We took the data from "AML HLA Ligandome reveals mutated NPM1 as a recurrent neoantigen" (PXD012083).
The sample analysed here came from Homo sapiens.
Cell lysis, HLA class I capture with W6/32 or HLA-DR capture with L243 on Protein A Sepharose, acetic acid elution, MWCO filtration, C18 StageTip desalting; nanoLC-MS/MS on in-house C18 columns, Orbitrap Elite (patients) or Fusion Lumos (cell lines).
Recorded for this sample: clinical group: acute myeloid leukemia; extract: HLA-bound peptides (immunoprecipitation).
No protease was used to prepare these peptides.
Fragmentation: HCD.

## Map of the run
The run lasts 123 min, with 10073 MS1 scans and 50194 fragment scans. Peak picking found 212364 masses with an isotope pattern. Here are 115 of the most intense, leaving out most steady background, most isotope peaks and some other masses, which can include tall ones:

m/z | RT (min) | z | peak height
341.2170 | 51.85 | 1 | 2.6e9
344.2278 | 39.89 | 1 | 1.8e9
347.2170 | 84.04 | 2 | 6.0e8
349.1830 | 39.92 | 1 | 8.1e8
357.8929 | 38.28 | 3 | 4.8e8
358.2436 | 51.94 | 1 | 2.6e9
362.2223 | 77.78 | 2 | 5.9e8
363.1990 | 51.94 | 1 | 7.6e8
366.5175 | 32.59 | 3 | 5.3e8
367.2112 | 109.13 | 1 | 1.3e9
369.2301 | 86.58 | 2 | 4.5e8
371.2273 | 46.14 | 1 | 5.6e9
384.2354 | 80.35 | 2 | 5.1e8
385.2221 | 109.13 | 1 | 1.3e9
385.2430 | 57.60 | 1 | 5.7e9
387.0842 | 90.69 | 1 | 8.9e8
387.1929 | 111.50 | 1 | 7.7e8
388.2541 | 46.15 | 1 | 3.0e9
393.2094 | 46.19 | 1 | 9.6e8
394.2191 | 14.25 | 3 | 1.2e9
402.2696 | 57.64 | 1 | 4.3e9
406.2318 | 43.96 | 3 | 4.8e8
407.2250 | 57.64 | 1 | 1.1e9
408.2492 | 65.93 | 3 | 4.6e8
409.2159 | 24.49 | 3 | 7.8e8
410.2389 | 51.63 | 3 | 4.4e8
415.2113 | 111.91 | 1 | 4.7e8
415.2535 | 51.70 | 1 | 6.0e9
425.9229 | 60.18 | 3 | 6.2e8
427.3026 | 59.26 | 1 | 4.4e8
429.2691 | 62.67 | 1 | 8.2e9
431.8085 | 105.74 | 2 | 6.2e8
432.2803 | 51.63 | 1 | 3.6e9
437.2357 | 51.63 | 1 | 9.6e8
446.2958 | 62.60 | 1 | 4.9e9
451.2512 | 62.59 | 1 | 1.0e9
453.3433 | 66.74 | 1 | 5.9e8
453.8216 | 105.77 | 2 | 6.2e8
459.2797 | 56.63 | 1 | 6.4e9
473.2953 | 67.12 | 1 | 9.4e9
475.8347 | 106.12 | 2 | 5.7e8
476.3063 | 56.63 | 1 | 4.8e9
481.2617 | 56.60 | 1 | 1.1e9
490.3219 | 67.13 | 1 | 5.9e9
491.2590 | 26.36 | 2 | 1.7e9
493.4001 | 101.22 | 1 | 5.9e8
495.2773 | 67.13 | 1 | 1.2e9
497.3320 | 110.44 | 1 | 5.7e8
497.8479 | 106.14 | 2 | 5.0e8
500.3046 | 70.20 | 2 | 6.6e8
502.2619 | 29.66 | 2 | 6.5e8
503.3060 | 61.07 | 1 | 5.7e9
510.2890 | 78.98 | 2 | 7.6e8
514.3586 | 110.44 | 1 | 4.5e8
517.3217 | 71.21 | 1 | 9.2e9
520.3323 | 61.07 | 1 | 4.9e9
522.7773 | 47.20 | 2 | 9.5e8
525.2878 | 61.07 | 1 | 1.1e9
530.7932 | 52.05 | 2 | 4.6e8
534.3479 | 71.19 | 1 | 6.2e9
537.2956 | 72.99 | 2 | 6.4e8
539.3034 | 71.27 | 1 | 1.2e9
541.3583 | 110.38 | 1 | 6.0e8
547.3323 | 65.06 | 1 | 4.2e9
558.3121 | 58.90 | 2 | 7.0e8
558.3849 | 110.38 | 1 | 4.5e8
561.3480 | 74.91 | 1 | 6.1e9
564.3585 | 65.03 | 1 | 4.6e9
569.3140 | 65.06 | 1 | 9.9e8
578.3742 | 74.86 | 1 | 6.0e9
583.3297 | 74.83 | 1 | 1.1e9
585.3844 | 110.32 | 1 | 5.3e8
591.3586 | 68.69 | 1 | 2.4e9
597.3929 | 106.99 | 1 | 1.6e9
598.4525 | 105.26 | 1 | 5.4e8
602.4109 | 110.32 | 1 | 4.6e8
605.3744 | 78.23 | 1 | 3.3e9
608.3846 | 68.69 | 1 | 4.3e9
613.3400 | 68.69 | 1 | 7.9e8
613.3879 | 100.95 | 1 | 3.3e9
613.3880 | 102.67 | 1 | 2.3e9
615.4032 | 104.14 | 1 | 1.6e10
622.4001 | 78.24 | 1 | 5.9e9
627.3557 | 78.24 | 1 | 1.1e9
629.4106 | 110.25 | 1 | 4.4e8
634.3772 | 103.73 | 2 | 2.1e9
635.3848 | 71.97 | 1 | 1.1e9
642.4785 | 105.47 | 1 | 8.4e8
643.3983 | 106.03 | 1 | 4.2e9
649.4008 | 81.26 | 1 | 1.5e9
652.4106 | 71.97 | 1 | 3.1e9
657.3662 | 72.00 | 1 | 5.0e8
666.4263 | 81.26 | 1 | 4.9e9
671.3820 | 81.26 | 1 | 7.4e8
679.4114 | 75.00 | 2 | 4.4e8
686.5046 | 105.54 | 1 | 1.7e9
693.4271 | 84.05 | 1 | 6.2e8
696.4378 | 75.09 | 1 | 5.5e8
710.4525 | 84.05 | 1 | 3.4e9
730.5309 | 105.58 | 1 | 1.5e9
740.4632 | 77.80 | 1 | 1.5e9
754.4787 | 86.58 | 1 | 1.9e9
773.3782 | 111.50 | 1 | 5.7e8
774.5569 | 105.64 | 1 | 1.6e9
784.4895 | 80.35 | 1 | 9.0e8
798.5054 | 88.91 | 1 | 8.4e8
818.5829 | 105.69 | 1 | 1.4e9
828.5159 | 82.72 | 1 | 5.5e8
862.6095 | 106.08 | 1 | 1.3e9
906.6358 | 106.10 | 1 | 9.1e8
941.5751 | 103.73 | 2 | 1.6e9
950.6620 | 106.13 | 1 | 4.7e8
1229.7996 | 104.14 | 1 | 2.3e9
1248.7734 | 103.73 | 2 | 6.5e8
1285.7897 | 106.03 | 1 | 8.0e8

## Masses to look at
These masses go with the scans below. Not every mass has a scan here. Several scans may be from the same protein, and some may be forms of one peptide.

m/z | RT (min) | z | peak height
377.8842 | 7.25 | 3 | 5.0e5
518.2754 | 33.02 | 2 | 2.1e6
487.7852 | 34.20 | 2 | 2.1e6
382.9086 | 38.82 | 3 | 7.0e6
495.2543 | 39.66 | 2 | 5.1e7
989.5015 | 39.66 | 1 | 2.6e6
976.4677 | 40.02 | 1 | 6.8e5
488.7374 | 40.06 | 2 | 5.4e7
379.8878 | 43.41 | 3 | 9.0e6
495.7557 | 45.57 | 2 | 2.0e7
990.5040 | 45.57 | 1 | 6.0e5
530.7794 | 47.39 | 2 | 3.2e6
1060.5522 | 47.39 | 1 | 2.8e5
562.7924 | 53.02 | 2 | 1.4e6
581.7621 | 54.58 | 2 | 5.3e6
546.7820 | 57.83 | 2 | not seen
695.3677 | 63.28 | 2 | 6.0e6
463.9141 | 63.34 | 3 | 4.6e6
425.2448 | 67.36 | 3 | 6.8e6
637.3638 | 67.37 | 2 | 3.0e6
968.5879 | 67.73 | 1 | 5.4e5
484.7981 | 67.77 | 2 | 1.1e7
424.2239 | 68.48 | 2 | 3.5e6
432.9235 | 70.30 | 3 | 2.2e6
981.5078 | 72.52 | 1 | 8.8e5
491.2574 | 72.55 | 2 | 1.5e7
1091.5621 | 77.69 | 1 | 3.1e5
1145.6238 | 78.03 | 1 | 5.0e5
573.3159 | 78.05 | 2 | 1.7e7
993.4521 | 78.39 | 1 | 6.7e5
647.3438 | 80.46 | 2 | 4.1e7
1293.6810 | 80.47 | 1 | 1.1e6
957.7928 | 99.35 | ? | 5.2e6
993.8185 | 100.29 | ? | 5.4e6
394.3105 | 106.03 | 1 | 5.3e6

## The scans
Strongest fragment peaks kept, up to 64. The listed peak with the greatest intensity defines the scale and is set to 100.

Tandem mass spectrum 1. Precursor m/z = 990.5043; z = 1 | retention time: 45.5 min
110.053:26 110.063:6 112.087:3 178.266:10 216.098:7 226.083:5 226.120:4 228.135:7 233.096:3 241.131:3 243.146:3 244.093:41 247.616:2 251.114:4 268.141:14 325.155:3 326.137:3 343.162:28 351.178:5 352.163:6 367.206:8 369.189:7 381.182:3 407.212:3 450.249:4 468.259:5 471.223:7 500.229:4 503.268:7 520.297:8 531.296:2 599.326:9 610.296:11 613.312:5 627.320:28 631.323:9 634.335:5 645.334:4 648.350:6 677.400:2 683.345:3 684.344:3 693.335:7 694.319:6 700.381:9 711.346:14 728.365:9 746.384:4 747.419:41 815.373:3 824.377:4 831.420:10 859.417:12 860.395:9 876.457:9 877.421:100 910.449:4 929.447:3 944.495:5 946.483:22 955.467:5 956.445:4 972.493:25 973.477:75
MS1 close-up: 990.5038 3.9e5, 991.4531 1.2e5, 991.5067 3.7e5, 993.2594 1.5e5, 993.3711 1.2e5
Interpretation: NEVQRTML
How sure: near certain
Also possible: none close
Ion assignments: imm R-NH3 (112.087) | a2 (216.098) | internal VQ (228.135) | internal TM (233.096) | b2 (244.093) | b3 (343.162) | b4 (471.223) | y4-NH3 (503.268) | y4 (520.297) | a5 (599.326) | b5-NH3 (610.296) | b5 (627.320) | y5-NH3 (631.323) | y5 (648.350) | b6-NH3 (711.346) | b6 (728.365) | y6 (747.419) | a7 (831.420) | b7 (859.417) | y7 (876.457) | precursor-H2O (972.493) | precursor-NH3 (973.477)

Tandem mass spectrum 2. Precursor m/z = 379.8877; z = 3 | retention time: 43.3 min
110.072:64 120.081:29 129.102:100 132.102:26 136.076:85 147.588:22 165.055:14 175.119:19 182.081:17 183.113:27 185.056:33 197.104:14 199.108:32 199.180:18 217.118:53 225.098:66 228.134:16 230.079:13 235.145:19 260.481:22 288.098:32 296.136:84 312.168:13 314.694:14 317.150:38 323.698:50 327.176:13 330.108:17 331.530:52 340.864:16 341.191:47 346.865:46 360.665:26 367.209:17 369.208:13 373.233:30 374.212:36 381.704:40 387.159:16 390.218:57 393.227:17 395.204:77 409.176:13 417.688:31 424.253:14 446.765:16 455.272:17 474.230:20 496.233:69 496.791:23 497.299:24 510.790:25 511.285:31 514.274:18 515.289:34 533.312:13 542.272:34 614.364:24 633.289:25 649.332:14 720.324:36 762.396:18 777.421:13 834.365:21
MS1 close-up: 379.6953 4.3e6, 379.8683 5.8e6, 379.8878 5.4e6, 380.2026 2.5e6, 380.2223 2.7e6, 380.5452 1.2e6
Interpretation: HRLTDRLQV
How sure: very likely
Also possible: none close
Ion assignments: imm H (110.072) | b2(2+) (147.588) | y2-H2O (228.134) | b5(2+) (312.168) | precursor-NH3(3+) (374.212) | b6-NH3(2+) (381.704) | b6(2+) (390.218) | b7(2+) (446.765) | b8(2+) (510.790) | b6-NH3 (762.396)

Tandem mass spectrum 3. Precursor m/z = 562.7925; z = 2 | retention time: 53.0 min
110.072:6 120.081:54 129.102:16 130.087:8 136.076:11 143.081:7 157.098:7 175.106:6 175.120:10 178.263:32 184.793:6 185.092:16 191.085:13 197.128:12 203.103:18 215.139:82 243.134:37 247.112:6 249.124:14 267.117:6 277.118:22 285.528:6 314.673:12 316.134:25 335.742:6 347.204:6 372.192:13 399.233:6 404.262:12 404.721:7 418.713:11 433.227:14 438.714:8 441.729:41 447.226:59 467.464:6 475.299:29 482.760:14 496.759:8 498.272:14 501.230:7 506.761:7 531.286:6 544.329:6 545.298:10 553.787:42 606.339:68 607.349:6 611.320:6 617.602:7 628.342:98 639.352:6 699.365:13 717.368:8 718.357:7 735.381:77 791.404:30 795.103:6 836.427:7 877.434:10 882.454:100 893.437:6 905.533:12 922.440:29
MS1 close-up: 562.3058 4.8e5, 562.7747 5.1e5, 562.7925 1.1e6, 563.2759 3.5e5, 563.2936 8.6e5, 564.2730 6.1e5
Interpretation: ELFEMARTK
How sure: near certain
Also possible: none close
Ion assignments: imm F (120.081) | y1-H2O (129.102) | y1-NH3 (130.087) | a2 (215.139) | b2 (243.134) | internal FE-CO (249.124) | internal FE (277.118) | b3-H2O (372.192) | y3 (404.262) | y7(2+) (441.729) | y4 (475.299) | y8(2+) (498.272) | b4-H2O (501.230) | precursor-H2O(2+) (553.787) | y5 (606.339) | y6-H2O (717.368) | y6-NH3 (718.357) | y6 (735.381) | y7 (882.454)

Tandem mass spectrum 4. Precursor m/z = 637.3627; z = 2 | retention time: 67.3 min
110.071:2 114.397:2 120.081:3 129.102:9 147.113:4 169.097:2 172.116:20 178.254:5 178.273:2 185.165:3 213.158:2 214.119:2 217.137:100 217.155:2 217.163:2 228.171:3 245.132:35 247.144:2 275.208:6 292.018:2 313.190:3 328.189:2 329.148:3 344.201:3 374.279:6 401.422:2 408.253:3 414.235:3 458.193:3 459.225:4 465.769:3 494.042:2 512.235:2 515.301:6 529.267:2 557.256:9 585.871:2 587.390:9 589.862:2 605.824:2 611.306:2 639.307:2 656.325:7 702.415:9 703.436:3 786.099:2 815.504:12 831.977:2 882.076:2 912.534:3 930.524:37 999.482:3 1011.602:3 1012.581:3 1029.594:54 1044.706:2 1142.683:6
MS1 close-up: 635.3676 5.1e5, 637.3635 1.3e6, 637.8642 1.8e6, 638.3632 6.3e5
Interpretation: MIVDLDNVVKK
How sure: near certain
Also possible: none close
Ion assignments: y1-H2O (129.102) | y1 (147.113) | internal IV-CO (185.165) | internal IV (213.158) | internal NV (214.119) | a2 (217.137) | internal VK (228.171) | b2 (245.132) | y2 (275.208) | internal NVV (313.190) | internal IVD (328.189) | internal DNV (329.148) | b3 (344.201) | y3 (374.279) | y7(2+) (408.253) | b4 (459.225) | y8(2+) (465.769) | y9(2+) (515.301) | y5 (587.390) | y6 (702.415) | y7 (815.504) | y8 (930.524) | y9 (1029.594) | y10 (1142.683)

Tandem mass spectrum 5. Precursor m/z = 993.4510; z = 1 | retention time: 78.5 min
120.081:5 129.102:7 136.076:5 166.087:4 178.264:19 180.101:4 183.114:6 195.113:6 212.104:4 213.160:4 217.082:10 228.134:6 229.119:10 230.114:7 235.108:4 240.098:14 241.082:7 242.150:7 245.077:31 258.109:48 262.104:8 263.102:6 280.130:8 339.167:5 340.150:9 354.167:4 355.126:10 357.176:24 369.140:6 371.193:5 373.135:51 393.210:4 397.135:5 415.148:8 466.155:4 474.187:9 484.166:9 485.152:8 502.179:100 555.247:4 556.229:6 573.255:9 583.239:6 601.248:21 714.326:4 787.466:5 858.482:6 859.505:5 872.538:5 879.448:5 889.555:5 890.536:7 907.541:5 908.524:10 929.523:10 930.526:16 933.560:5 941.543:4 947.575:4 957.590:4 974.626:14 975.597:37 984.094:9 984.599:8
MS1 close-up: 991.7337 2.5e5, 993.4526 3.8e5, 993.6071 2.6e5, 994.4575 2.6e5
Interpretation: DEQEVINF
How sure: near certain
Also possible: none close
Ion assignments: imm F (120.081) | y1 (166.087) | a2 (217.082) | b2 (245.077) | y2 (280.130) | internal QEV-H2O (339.167) | internal QEV (357.176) | b3 (373.135) | y3 (393.210) | a4 (474.187) | b4-H2O (484.166) | b4-NH3 (485.152) | b4 (502.179) | a5 (573.255) | b5-H2O (583.239) | b5 (601.248) | b6 (714.326)

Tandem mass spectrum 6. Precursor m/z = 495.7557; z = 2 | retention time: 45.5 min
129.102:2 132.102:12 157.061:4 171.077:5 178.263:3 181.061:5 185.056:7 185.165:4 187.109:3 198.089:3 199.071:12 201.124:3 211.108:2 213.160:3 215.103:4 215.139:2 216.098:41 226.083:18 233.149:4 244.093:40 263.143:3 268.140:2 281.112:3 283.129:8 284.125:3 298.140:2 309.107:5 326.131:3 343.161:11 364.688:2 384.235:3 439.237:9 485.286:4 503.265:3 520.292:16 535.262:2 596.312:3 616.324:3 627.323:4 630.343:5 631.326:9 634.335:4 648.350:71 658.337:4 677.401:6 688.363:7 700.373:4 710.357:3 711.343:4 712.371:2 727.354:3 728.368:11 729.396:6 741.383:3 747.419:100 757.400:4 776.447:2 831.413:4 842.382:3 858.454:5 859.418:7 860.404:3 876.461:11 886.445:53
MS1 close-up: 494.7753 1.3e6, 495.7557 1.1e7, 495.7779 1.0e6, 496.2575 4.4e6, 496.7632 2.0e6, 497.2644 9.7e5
Same neutral mass as scan 1, in a different charge state and at about the same time. The peaks in common include that scan's b3, b5, b6, b7, y4, y5, y6 and y7.
Interpretation: NEVQRTML
How sure: near certain
Also possible: none close
Ion assignments: y1 (132.102) | a2 (216.098) | b2-H2O (226.083) | b2 (244.093) | y2 (263.143) | b3-NH3 (326.131) | b3 (343.161) | b6(2+) (364.688) | internal VQR (384.235) | internal VQRT (485.286) | y4-NH3 (503.265) | y4 (520.292) | b5 (627.323) | y5-H2O (630.343) | y5-NH3 (631.326) | y5 (648.350) | a6 (700.373) | b6-H2O (710.357) | b6-NH3 (711.343) | b6 (728.368) | y6 (747.419) | a7 (831.413) | b7-NH3 (842.382) | y7-H2O (858.454) | b7 (859.418) | y7 (876.461)

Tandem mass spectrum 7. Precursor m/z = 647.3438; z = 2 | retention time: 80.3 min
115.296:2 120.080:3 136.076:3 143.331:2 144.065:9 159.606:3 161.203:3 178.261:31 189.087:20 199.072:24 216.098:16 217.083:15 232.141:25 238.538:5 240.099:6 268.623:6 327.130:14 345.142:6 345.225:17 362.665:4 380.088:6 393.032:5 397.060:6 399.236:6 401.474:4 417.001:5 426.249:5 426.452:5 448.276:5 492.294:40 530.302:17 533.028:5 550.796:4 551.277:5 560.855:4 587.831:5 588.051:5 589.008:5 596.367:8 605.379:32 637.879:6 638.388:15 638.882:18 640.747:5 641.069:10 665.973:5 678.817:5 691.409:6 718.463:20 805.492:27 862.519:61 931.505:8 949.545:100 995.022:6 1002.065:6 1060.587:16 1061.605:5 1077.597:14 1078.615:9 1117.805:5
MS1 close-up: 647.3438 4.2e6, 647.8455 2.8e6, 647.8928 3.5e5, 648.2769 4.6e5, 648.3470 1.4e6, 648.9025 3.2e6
Interpretation: DTQSGSLLFIGR
How sure: near certain
Also possible: none close
Ion assignments: imm F (120.080) | a2 (189.087) | b2-H2O (199.072) | internal QS (216.098) | b2 (217.083) | y2 (232.141) | b3-H2O (327.130) | b3 (345.142) | y3 (345.225) | y4 (492.294) | y10-H2O(2+) (530.302) | y5 (605.379) | y6 (718.463) | y7 (805.492) | y8 (862.519) | y9 (949.545) | y10-NH3 (1060.587) | y10 (1077.597)

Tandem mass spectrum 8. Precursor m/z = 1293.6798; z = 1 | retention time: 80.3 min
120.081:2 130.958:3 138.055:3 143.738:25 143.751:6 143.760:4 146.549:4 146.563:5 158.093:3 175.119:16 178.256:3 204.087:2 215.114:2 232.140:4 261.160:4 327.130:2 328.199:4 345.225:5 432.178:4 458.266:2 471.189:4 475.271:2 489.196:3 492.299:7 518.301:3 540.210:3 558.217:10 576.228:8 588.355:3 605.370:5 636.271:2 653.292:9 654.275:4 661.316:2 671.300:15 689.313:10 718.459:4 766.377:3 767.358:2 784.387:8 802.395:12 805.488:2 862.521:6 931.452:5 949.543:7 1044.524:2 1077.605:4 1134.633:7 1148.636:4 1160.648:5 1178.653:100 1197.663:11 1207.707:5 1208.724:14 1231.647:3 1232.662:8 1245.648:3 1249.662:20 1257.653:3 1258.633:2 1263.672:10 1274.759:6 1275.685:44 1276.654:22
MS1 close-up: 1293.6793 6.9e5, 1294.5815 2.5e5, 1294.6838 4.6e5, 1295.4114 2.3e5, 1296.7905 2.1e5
Same neutral mass as scan 7, at another charge and at about the same time. Shared peaks include scan 7's y3, y4, y5, y6, y7, y8, y9 and y10.
Interpretation: DTQSGSLLFIGR
How sure: near certain
Also possible: none close
Ion assignments: imm F (120.081) | y1 (175.119) | y2 (232.140) | internal LF (261.160) | y3 (345.225) | b4 (432.178) | b5 (489.196) | y4 (492.299) | b6-H2O (558.217) | b6 (576.228) | y5 (605.370) | a7 (661.316) | b7-H2O (671.300) | b7 (689.313) | y6 (718.459) | b8-H2O (784.387) | b8 (802.395) | y7 (805.488) | y8 (862.521) | b9-H2O (931.452) | y9 (949.543) | b10-H2O (1044.524) | y10 (1077.605) | y11-H2O (1160.648) | y11 (1178.653) | precursor-H2O (1275.685) | precursor-NH3 (1276.654)

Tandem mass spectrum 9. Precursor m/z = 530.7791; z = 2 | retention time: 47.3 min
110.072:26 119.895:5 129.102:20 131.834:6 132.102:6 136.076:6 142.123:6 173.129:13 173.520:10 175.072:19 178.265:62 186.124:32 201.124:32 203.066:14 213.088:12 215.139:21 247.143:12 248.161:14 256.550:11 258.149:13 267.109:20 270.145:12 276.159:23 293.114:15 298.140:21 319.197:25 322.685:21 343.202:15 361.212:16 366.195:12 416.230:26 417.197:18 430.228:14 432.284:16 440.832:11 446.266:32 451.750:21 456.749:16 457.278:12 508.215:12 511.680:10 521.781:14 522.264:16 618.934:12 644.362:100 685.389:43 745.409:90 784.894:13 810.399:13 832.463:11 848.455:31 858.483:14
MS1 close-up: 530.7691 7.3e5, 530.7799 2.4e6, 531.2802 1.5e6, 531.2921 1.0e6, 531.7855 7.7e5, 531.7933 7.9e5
Interpretation: DSITPDIATK
How sure: near certain
Also possible: none close
Ion assignments: y1-H2O (129.102) | a2 (175.072) | b2 (203.066) | y2 (248.161) | b3-H2O (298.140) | y3 (319.197) | y6(2+) (322.685) | b4 (417.197) | y4 (432.284) | precursor-H2O(2+) (521.781) | precursor-NH3(2+) (522.264) | y6 (644.362) | y7 (745.409) | y8 (858.483)

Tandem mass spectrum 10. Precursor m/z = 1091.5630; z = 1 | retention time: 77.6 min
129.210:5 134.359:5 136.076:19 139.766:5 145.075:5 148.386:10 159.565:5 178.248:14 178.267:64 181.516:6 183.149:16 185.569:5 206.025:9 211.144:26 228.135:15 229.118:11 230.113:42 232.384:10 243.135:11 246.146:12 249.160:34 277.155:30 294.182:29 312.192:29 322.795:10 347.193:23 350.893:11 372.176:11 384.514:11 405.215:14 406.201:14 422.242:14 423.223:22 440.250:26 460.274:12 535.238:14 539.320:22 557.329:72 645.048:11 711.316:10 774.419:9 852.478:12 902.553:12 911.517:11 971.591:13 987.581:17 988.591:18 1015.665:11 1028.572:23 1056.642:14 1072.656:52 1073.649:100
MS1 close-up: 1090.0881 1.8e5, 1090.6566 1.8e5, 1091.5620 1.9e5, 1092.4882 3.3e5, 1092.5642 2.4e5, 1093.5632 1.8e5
Interpretation: YLEEPLTQV
How sure: near certain
Also possible: none close
Ion assignments: imm Y (136.076) | y2-H2O (228.135) | y2 (246.146) | a2 (249.160) | b2 (277.155) | internal PLT-H2O (294.182) | internal PLT (312.192) | y3 (347.193) | internal LEE (372.176) | b3 (406.201) | internal PLTQ (440.250) | y4 (460.274) | b4 (535.238) | y5-H2O (539.320) | y5 (557.329)

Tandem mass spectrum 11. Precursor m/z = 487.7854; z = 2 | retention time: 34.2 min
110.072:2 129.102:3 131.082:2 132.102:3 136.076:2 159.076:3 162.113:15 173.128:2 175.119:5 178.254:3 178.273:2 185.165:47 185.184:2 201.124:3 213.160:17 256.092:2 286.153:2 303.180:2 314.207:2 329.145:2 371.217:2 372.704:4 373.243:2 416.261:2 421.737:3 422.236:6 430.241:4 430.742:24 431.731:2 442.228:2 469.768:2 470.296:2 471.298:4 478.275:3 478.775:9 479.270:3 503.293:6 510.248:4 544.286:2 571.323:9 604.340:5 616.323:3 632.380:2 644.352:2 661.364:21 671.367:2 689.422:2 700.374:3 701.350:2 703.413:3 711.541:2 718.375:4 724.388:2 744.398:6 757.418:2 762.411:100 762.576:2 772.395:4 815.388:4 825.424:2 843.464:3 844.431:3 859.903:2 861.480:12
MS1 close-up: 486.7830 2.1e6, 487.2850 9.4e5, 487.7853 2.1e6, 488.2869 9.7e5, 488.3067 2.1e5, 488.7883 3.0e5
Interpretation: IVTGTSIQR
How sure: near certain
Also possible: none close
Ion assignments: internal TG-CO (131.082) | internal TG (159.076) | internal VT-CO (173.128) | y1 (175.119) | a2 (185.165) | internal VT (201.124) | b2 (213.160) | y2-NH3 (286.153) | y2 (303.180) | b3 (314.207) | y7-H2O(2+) (372.704) | y3 (416.261) | y8-H2O(2+) (422.236) | precursor-H2O(2+) (478.775) | precursor-NH3(2+) (479.270) | y4 (503.293) | y5 (604.340) | y6 (661.364) | y7-H2O (744.398) | y7 (762.411) | y8-H2O (843.464) | y8 (861.480)

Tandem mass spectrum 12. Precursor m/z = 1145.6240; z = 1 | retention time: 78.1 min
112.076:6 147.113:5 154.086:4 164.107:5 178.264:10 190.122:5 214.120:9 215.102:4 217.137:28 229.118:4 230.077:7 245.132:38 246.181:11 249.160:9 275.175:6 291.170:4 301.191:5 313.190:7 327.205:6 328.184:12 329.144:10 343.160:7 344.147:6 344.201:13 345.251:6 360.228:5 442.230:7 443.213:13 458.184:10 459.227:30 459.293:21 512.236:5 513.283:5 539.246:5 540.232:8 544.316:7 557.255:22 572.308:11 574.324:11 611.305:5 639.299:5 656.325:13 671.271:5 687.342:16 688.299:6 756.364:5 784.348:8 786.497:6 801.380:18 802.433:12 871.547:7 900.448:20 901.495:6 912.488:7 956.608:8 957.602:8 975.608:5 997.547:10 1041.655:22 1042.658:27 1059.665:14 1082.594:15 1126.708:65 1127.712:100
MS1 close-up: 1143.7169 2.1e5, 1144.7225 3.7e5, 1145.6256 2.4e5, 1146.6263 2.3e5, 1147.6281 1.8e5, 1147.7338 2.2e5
Relative to scan 4, the neutral mass is about 128.09 Da lighter. Shared peaks include scan 4's b2, b3, b4 and y1. Moved by the same mass: scan 4's y3 to 246.181 (y2 here), y5 to 459.293 (y4 here), y6 to 574.324 (y5 here), y8 to 802.433 (y7 here), y9 to 901.495 (y8 here).
Interpretation: MIVDLDNVVK
How sure: near certain
Also possible: none close
Ion assignments: y1 (147.113) | a2 (217.137) | b2 (245.132) | y2 (246.181) | internal NVV (313.190) | internal IVD (328.184) | internal DNV (329.144) | internal LDN (343.160) | internal DLD (344.147) | b3 (344.201) | y3 (345.251) | internal LDNV (442.230) | internal VDLD (443.213) | b4 (459.227) | y4 (459.293) | a5 (544.316) | b5 (572.308) | y5 (574.324) | b6 (687.342) | b7-NH3 (784.348) | b7 (801.380) | y7 (802.433) | b8 (900.448) | y8 (901.495) | y9-NH3 (997.547)

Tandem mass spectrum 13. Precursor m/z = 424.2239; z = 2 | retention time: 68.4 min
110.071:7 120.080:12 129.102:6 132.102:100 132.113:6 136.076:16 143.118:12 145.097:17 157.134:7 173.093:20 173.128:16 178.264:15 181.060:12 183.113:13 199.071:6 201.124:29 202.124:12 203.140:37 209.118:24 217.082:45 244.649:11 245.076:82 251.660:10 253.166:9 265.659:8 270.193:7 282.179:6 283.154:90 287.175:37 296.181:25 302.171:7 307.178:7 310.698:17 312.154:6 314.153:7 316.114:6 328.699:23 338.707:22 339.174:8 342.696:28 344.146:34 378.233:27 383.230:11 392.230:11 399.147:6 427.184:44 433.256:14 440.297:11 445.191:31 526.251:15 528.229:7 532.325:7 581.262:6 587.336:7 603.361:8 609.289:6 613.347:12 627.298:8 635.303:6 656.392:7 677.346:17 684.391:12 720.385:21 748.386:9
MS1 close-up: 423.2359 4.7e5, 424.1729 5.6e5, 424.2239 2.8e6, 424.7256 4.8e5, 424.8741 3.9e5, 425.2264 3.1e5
Interpretation: none found

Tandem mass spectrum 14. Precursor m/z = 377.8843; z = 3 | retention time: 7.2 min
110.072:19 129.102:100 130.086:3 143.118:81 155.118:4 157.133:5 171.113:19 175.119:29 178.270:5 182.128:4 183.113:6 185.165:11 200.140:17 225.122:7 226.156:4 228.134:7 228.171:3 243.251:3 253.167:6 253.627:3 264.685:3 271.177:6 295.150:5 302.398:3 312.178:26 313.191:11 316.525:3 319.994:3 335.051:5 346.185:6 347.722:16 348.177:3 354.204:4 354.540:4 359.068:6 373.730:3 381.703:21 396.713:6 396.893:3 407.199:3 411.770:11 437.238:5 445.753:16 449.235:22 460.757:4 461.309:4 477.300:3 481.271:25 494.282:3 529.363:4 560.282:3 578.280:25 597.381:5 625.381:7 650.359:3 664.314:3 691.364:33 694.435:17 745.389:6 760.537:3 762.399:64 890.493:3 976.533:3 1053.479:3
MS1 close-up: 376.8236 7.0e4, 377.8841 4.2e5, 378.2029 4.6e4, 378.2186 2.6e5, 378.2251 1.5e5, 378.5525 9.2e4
Interpretation: AVAKALEHHR
How sure: near certain
Also possible: none close
Ion assignments: imm H (110.072) | a2 (143.118) | b2 (171.113) | y1 (175.119) | internal AK (200.140) | y3(2+) (225.122) | internal AKA (271.177) | y2-NH3 (295.150) | y2 (312.178) | y5(2+) (346.185) | y9(3+) (354.204) | y9(3+)+i (354.540) | y6(2+) (381.703) | y7-NH3(2+) (437.238) | y7(2+) (445.753) | y3 (449.235) | y8(2+) (481.271) | y4 (578.280) | y5 (691.364) | y6 (762.399) | y7 (890.493)

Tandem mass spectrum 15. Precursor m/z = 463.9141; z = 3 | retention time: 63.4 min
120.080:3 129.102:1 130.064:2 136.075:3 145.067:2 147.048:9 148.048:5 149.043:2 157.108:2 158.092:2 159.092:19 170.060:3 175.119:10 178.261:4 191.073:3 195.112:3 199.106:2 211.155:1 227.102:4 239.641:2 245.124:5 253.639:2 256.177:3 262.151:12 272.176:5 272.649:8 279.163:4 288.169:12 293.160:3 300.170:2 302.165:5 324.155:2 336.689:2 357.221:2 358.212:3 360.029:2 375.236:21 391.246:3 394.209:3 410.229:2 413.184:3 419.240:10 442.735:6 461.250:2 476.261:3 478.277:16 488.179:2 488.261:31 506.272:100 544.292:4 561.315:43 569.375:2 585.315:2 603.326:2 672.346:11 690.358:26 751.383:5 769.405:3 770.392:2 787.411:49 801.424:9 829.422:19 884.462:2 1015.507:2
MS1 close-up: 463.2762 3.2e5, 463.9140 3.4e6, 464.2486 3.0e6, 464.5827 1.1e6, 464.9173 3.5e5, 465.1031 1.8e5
Interpretation: RVYSPPEWISR
How sure: near certain
Also possible: none close
Ion assignments: b2-NH3(2+) (120.080) | imm Y (136.075) | y1-H2O (157.108) | y1-NH3 (158.092) | imm W (159.092) | y1 (175.119) | internal PP (195.112) | internal PE-CO (199.106) | internal PE (227.102) | y2-NH3 (245.124) | b4(2+) (253.639) | b2 (256.177) | y2 (262.151) | internal WI-CO (272.176) | y4-NH3(2+) (272.649) | b5-H2O(2+) (293.160) | internal WI (300.170) | b5(2+) (302.165) | internal PPE (324.155) | y3-H2O (357.221) | y3-NH3 (358.212) | y3 (375.236) | a3 (391.246) | y6(2+) (394.209) | internal PEW (413.184) | b3 (419.240) | y7(2+) (442.735) | a4 (478.277) | b4-H2O (488.261) | b4 (506.272) | y4-NH3 (544.292) | y4 (561.315) | b5-H2O (585.315) | b5 (603.326) | y5-H2O (672.346) | y5 (690.358) | y6-H2O (769.405) | y6 (787.411) | a7 (801.424) | b7 (829.422) | y7 (884.462) | b8 (1015.507)

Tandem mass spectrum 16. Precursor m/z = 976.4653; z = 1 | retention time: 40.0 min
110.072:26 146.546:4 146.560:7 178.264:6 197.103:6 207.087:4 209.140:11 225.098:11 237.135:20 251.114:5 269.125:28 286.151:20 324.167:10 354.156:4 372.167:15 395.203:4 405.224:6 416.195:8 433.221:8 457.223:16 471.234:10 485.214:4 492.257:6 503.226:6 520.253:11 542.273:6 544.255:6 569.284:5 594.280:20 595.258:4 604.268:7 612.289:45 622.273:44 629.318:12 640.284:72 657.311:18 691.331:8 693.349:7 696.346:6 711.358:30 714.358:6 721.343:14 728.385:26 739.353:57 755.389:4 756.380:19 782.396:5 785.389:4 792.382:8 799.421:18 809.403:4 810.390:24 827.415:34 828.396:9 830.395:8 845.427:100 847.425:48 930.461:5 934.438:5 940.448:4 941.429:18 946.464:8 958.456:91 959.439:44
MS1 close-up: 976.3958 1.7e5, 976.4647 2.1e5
Interpretation: ERFSHVAM
How sure: near certain
Also possible: none close
Ion assignments: imm H (110.072) | internal SH-CO (197.103) | internal SH-H2O (207.087) | internal HV-CO (209.140) | internal SH (225.098) | internal HV (237.135) | b2 (286.151) | internal SHV (324.167) | internal FSH-H2O (354.156) | internal FSH (372.167) | internal SHVA (395.203) | a3 (405.224) | b3 (433.221) | y4 (457.223) | internal FSHV (471.234) | a4 (492.257) | b4-NH3 (503.226) | b4 (520.253) | y5 (544.255) | a5 (629.318) | b5-NH3 (640.284) | b5 (657.311) | y6 (691.331) | a6 (728.385) | b6-NH3 (739.353) | b6 (756.380) | a7 (799.421) | b7-H2O (809.403) | b7-NH3 (810.390) | b7 (827.415) | y7-NH3 (830.395) | y7 (847.425) | precursor-H2O (958.456) | precursor-NH3 (959.439)

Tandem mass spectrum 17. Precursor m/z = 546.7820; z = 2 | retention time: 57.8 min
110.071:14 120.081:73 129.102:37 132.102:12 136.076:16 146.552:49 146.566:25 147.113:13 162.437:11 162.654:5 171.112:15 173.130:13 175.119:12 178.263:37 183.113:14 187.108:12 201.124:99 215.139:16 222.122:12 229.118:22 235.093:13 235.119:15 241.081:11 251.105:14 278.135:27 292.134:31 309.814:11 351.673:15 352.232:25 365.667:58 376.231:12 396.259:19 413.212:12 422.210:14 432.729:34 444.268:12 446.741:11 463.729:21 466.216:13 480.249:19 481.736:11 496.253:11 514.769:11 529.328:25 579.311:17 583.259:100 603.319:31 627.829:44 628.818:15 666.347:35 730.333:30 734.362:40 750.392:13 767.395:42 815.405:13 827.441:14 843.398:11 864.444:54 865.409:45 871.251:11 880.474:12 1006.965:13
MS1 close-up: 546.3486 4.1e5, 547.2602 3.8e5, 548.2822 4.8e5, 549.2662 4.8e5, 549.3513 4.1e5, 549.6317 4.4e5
Interpretation: EVPTSVFGEK
How sure: near certain
Also possible: none close
Ion assignments: imm F (120.081) | y1-H2O (129.102) | y1 (147.113) | a2 (201.124) | b2 (229.118) | y8(2+) (432.729) | y4 (480.249) | y5 (579.311) | y6 (666.347) | y7 (767.395) | y8 (864.444)

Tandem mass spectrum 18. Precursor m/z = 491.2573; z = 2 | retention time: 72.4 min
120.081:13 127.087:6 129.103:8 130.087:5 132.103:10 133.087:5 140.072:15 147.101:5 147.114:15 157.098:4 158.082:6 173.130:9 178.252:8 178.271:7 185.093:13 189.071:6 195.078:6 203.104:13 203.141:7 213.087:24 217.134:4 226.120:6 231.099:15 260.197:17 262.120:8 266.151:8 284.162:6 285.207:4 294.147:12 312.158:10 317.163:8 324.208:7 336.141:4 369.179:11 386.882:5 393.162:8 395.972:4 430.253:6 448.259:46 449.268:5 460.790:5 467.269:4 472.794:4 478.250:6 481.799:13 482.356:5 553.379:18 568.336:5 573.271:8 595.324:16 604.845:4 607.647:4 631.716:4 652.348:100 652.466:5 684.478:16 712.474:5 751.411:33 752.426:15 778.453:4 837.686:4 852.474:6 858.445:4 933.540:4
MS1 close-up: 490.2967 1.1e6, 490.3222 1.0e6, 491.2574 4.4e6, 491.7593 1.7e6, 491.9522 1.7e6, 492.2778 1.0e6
Interpretation: ETVGFGMLK
How sure: near certain
Also possible: none close
Ion assignments: imm F (120.081) | y1-H2O (129.103) | y1-NH3 (130.087) | y1 (147.114) | internal VG (157.098) | internal GM (189.071) | a2 (203.104) | b2-H2O (213.087) | b2 (231.099) | y2 (260.197) | internal GFG (262.120) | b3-H2O (312.158) | b4-H2O (369.179) | internal GFGM (393.162) | y4 (448.259) | b6-H2O (573.271) | y5 (595.324) | y6 (652.348) | y7 (751.411) | y8 (852.474)

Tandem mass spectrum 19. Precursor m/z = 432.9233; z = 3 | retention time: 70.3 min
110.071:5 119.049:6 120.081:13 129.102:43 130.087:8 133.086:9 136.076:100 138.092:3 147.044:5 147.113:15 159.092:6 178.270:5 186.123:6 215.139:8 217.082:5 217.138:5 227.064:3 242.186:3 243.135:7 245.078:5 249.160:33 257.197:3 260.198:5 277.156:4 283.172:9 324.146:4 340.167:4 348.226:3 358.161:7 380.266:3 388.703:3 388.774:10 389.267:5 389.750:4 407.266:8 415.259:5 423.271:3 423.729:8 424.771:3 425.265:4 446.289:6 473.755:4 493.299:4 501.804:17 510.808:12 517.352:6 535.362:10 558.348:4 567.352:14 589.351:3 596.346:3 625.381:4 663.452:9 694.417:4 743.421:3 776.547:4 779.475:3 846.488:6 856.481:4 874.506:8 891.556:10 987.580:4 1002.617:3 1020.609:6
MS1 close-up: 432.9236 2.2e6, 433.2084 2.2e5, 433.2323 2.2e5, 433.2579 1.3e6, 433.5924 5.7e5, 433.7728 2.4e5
Interpretation: YIEDLKKFLK
How sure: near certain
Also possible: none close
Ion assignments: imm F (120.081) | y1-H2O (129.102) | y1-NH3 (130.087) | imm Y (136.076) | y1 (147.113) | internal IE-CO (215.139) | internal ED-CO (217.082) | internal ED-H2O (227.064) | y2-H2O (242.186) | internal IE (243.135) | internal ED (245.078) | a2 (249.160) | internal KK (257.197) | y2 (260.198) | b2 (277.156) | internal IED (358.161) | y6-NH3(2+) (380.266) | y6(2+) (388.774) | y3 (407.266) | y7(2+) (446.289) | y8-H2O(2+) (501.804) | y8(2+) (510.808) | y4-H2O (517.352) | y4 (535.362) | y9-H2O(2+) (558.348) | y9(2+) (567.352) | y5 (663.452) | y6 (776.547) | y8 (1020.609)

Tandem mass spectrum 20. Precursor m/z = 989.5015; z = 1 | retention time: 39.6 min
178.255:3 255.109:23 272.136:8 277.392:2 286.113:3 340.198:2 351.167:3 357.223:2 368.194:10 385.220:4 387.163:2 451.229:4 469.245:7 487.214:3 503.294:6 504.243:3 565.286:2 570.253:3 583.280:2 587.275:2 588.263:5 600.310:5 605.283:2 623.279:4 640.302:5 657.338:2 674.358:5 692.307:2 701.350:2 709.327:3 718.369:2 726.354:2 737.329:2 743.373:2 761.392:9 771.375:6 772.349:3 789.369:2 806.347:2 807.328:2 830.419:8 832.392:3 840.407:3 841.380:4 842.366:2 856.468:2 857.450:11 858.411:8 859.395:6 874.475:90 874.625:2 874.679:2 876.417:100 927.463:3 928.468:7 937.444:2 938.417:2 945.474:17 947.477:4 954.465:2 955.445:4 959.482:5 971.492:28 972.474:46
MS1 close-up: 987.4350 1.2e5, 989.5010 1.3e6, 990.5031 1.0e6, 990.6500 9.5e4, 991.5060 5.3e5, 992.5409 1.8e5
Interpretation: DRLTNGNSL
How sure: near certain
Also possible: none close
Ion assignments: b2 (272.136) | internal NGN (286.113) | a3 (357.223) | b3 (385.220) | internal TNGN (387.163) | b4-NH3 (469.245) | y5-NH3 (487.214) | y5 (504.243) | b5-NH3 (583.280) | y6-H2O (587.275) | y6-NH3 (588.263) | b5 (600.310) | y6 (605.283) | b6-NH3 (640.302) | b6 (657.338) | y7-NH3 (701.350) | y7 (718.369) | b7 (771.375) | b8-H2O (840.407) | b8-NH3 (841.380) | y8-H2O (856.468) | y8-NH3 (857.450) | b8 (858.411) | y8 (874.475) | precursor-H2O (971.492) | precursor-NH3 (972.474)

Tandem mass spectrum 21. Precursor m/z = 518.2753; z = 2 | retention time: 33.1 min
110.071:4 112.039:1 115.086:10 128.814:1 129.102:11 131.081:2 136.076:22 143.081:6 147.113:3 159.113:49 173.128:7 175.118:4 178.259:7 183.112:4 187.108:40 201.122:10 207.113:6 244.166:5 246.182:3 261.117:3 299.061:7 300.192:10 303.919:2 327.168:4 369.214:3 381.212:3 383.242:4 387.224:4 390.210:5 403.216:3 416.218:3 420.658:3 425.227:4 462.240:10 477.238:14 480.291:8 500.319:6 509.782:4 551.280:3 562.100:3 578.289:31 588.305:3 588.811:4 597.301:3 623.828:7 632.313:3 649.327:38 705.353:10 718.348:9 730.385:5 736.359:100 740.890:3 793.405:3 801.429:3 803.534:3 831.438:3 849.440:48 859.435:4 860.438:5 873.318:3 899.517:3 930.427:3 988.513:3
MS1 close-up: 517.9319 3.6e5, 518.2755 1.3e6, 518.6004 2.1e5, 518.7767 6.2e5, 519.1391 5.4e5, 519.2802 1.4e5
Interpretation: SVISATSSAGR
How sure: near certain
Also possible: none close
Ion assignments: a2 (159.113) | internal IS-CO (173.128) | y1 (175.118) | internal IS-H2O (183.112) | b2 (187.108) | internal IS (201.122) | b3 (300.192) | b4-H2O (369.214) | b4 (387.224) | y4 (390.210) | y9-H2O(2+) (416.218) | y9(2+) (425.227) | y5 (477.238) | y6 (578.289) | y7 (649.327) | y8-H2O (718.348) | y8 (736.359) | y9-H2O (831.438) | y9 (849.440)

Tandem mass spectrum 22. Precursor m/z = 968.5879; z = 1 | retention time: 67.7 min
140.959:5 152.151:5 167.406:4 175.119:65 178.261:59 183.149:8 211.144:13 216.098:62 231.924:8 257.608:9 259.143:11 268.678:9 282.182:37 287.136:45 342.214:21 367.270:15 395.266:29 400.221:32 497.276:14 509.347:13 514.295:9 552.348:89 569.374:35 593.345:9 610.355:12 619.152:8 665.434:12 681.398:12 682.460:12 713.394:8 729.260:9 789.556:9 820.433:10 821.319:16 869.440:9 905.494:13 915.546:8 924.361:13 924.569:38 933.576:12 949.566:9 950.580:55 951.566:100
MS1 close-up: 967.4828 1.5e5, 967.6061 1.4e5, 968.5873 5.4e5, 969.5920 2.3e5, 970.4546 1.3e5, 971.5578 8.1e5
Interpretation: NTALPLALR
How sure: near certain
Also possible: none close
Ion assignments: y1 (175.119) | internal LP-CO (183.149) | internal LP (211.144) | b2 (216.098) | a3 (259.143) | internal ALP (282.182) | b3 (287.136) | internal ALPL (395.266) | b4 (400.221) | b5 (497.276) | y5-NH3 (552.348) | y5 (569.374) | b6 (610.355) | y6-NH3 (665.434) | b7 (681.398) | y6 (682.460) | precursor-H2O (950.580) | precursor-NH3 (951.566)

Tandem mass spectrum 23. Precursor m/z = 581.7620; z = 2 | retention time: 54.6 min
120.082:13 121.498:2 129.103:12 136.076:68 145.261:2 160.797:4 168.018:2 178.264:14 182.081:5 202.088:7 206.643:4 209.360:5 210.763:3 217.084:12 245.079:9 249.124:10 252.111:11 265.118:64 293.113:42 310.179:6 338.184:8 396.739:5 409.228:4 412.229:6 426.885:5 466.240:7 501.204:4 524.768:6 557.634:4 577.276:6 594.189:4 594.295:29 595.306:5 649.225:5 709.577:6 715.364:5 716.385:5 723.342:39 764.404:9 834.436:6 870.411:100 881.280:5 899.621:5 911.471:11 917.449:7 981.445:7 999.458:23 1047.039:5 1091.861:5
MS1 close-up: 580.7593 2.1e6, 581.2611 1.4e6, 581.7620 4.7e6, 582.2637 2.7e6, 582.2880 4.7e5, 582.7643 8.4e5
Interpretation: YEFEQQRY
How sure: near certain
Also possible: none close
Ion assignments: imm F (120.082) | imm Y (136.076) | y1 (182.081) | a2 (265.118) | b2 (293.113) | y2 (338.184) | y3 (466.240) | y4-NH3 (577.276) | y4 (594.295) | y5 (723.342) | y6 (870.411) | b7 (981.445) | y7 (999.458)

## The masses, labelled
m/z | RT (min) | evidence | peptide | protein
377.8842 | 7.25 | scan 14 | AVAKALEHHR | IMMT
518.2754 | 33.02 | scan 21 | SVISATSSAGR | AP5Z1
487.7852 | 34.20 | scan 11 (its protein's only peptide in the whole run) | IVTGTSIQR | WDR70 (rests on one peptide)
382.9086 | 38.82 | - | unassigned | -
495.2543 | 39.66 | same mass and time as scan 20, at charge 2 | DRLTNGNSL | PDE7A (or a close relative)
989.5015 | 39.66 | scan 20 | DRLTNGNSL | PDE7A (or a close relative)
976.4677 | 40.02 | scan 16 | ERFSHVAM | CNOT9
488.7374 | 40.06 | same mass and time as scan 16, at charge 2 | ERFSHVAM | CNOT9
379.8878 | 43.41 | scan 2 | HRLTDRLQV | PIM2
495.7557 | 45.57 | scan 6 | NEVQRTML | PSMC2
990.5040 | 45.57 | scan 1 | NEVQRTML | PSMC2
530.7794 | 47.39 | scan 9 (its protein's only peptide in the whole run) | DSITPDIATK | ZNF800 (rests on one peptide)
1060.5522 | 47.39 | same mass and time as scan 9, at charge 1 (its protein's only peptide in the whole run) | DSITPDIATK | ZNF800 (rests on one peptide)
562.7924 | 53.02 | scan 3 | ELFEMARTK | PSMC2
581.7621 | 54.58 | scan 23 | YEFEQQRY | NADK2
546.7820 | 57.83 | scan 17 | EVPTSVFGEK | NOP56
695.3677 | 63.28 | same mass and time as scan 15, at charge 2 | RVYSPPEWISR | PIM2
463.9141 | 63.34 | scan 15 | RVYSPPEWISR | PIM2
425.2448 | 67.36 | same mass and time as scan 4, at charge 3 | MIVDLDNVVKK | IMMT
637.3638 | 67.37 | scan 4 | MIVDLDNVVKK | IMMT
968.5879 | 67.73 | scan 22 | NTALPLALR | AP5Z1
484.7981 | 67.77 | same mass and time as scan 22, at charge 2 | NTALPLALR | AP5Z1
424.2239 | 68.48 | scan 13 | unassigned | -
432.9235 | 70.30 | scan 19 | YIEDLKKFLK | ATP1B3
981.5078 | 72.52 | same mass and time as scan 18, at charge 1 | ETVGFGMLK | LAMTOR2
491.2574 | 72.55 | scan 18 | ETVGFGMLK | LAMTOR2
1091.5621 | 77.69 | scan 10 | YLEEPLTQV | LAMTOR2
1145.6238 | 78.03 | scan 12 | MIVDLDNVVK | IMMT
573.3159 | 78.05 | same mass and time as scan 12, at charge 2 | MIVDLDNVVK | IMMT
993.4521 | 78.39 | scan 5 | DEQEVINF | CNOT9
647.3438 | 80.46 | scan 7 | DTQSGSLLFIGR | SERPINH1
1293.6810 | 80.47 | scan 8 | DTQSGSLLFIGR | SERPINH1
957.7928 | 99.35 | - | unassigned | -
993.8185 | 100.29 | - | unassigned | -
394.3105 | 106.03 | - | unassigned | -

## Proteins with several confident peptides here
- Scans 1, 3 and 6: 2 peptides of 26S proteasome regulatory subunit 7 (PSMC2, P35998). These scans cover residues 259-267 and 293-300 of its 433 residues.
- Scans 2 and 15: 2 peptides of Serine/threonine-protein kinase pim-2 (PIM2, Q9P1W9). These scans cover residues 50-58 and 201-211 of its 311 residues.
- Scans 4, 12 and 14: 3 peptides of MICOS complex subunit MIC60 (IMMT, Q16891). These scans cover residues 334-344 and 448-457 of its 758 residues.
- Scans 5 and 16: 2 peptides of CCR4-NOT transcription complex subunit 9 (CNOT9, Q92600). These scans cover residues 150-157 and 204-211 of its 299 residues.
- Scans 10 and 18: 2 peptides of Ragulator complex protein LAMTOR2 (LAMTOR2, Q9Y2Q5). These scans cover residues 97-105 and 114-122 of its 125 residues.
- Scans 21 and 22: 2 peptides of AP-5 complex subunit zeta-1 (AP5Z1, O43299). These scans cover residues 275-285 and 784-792 of its 807 residues.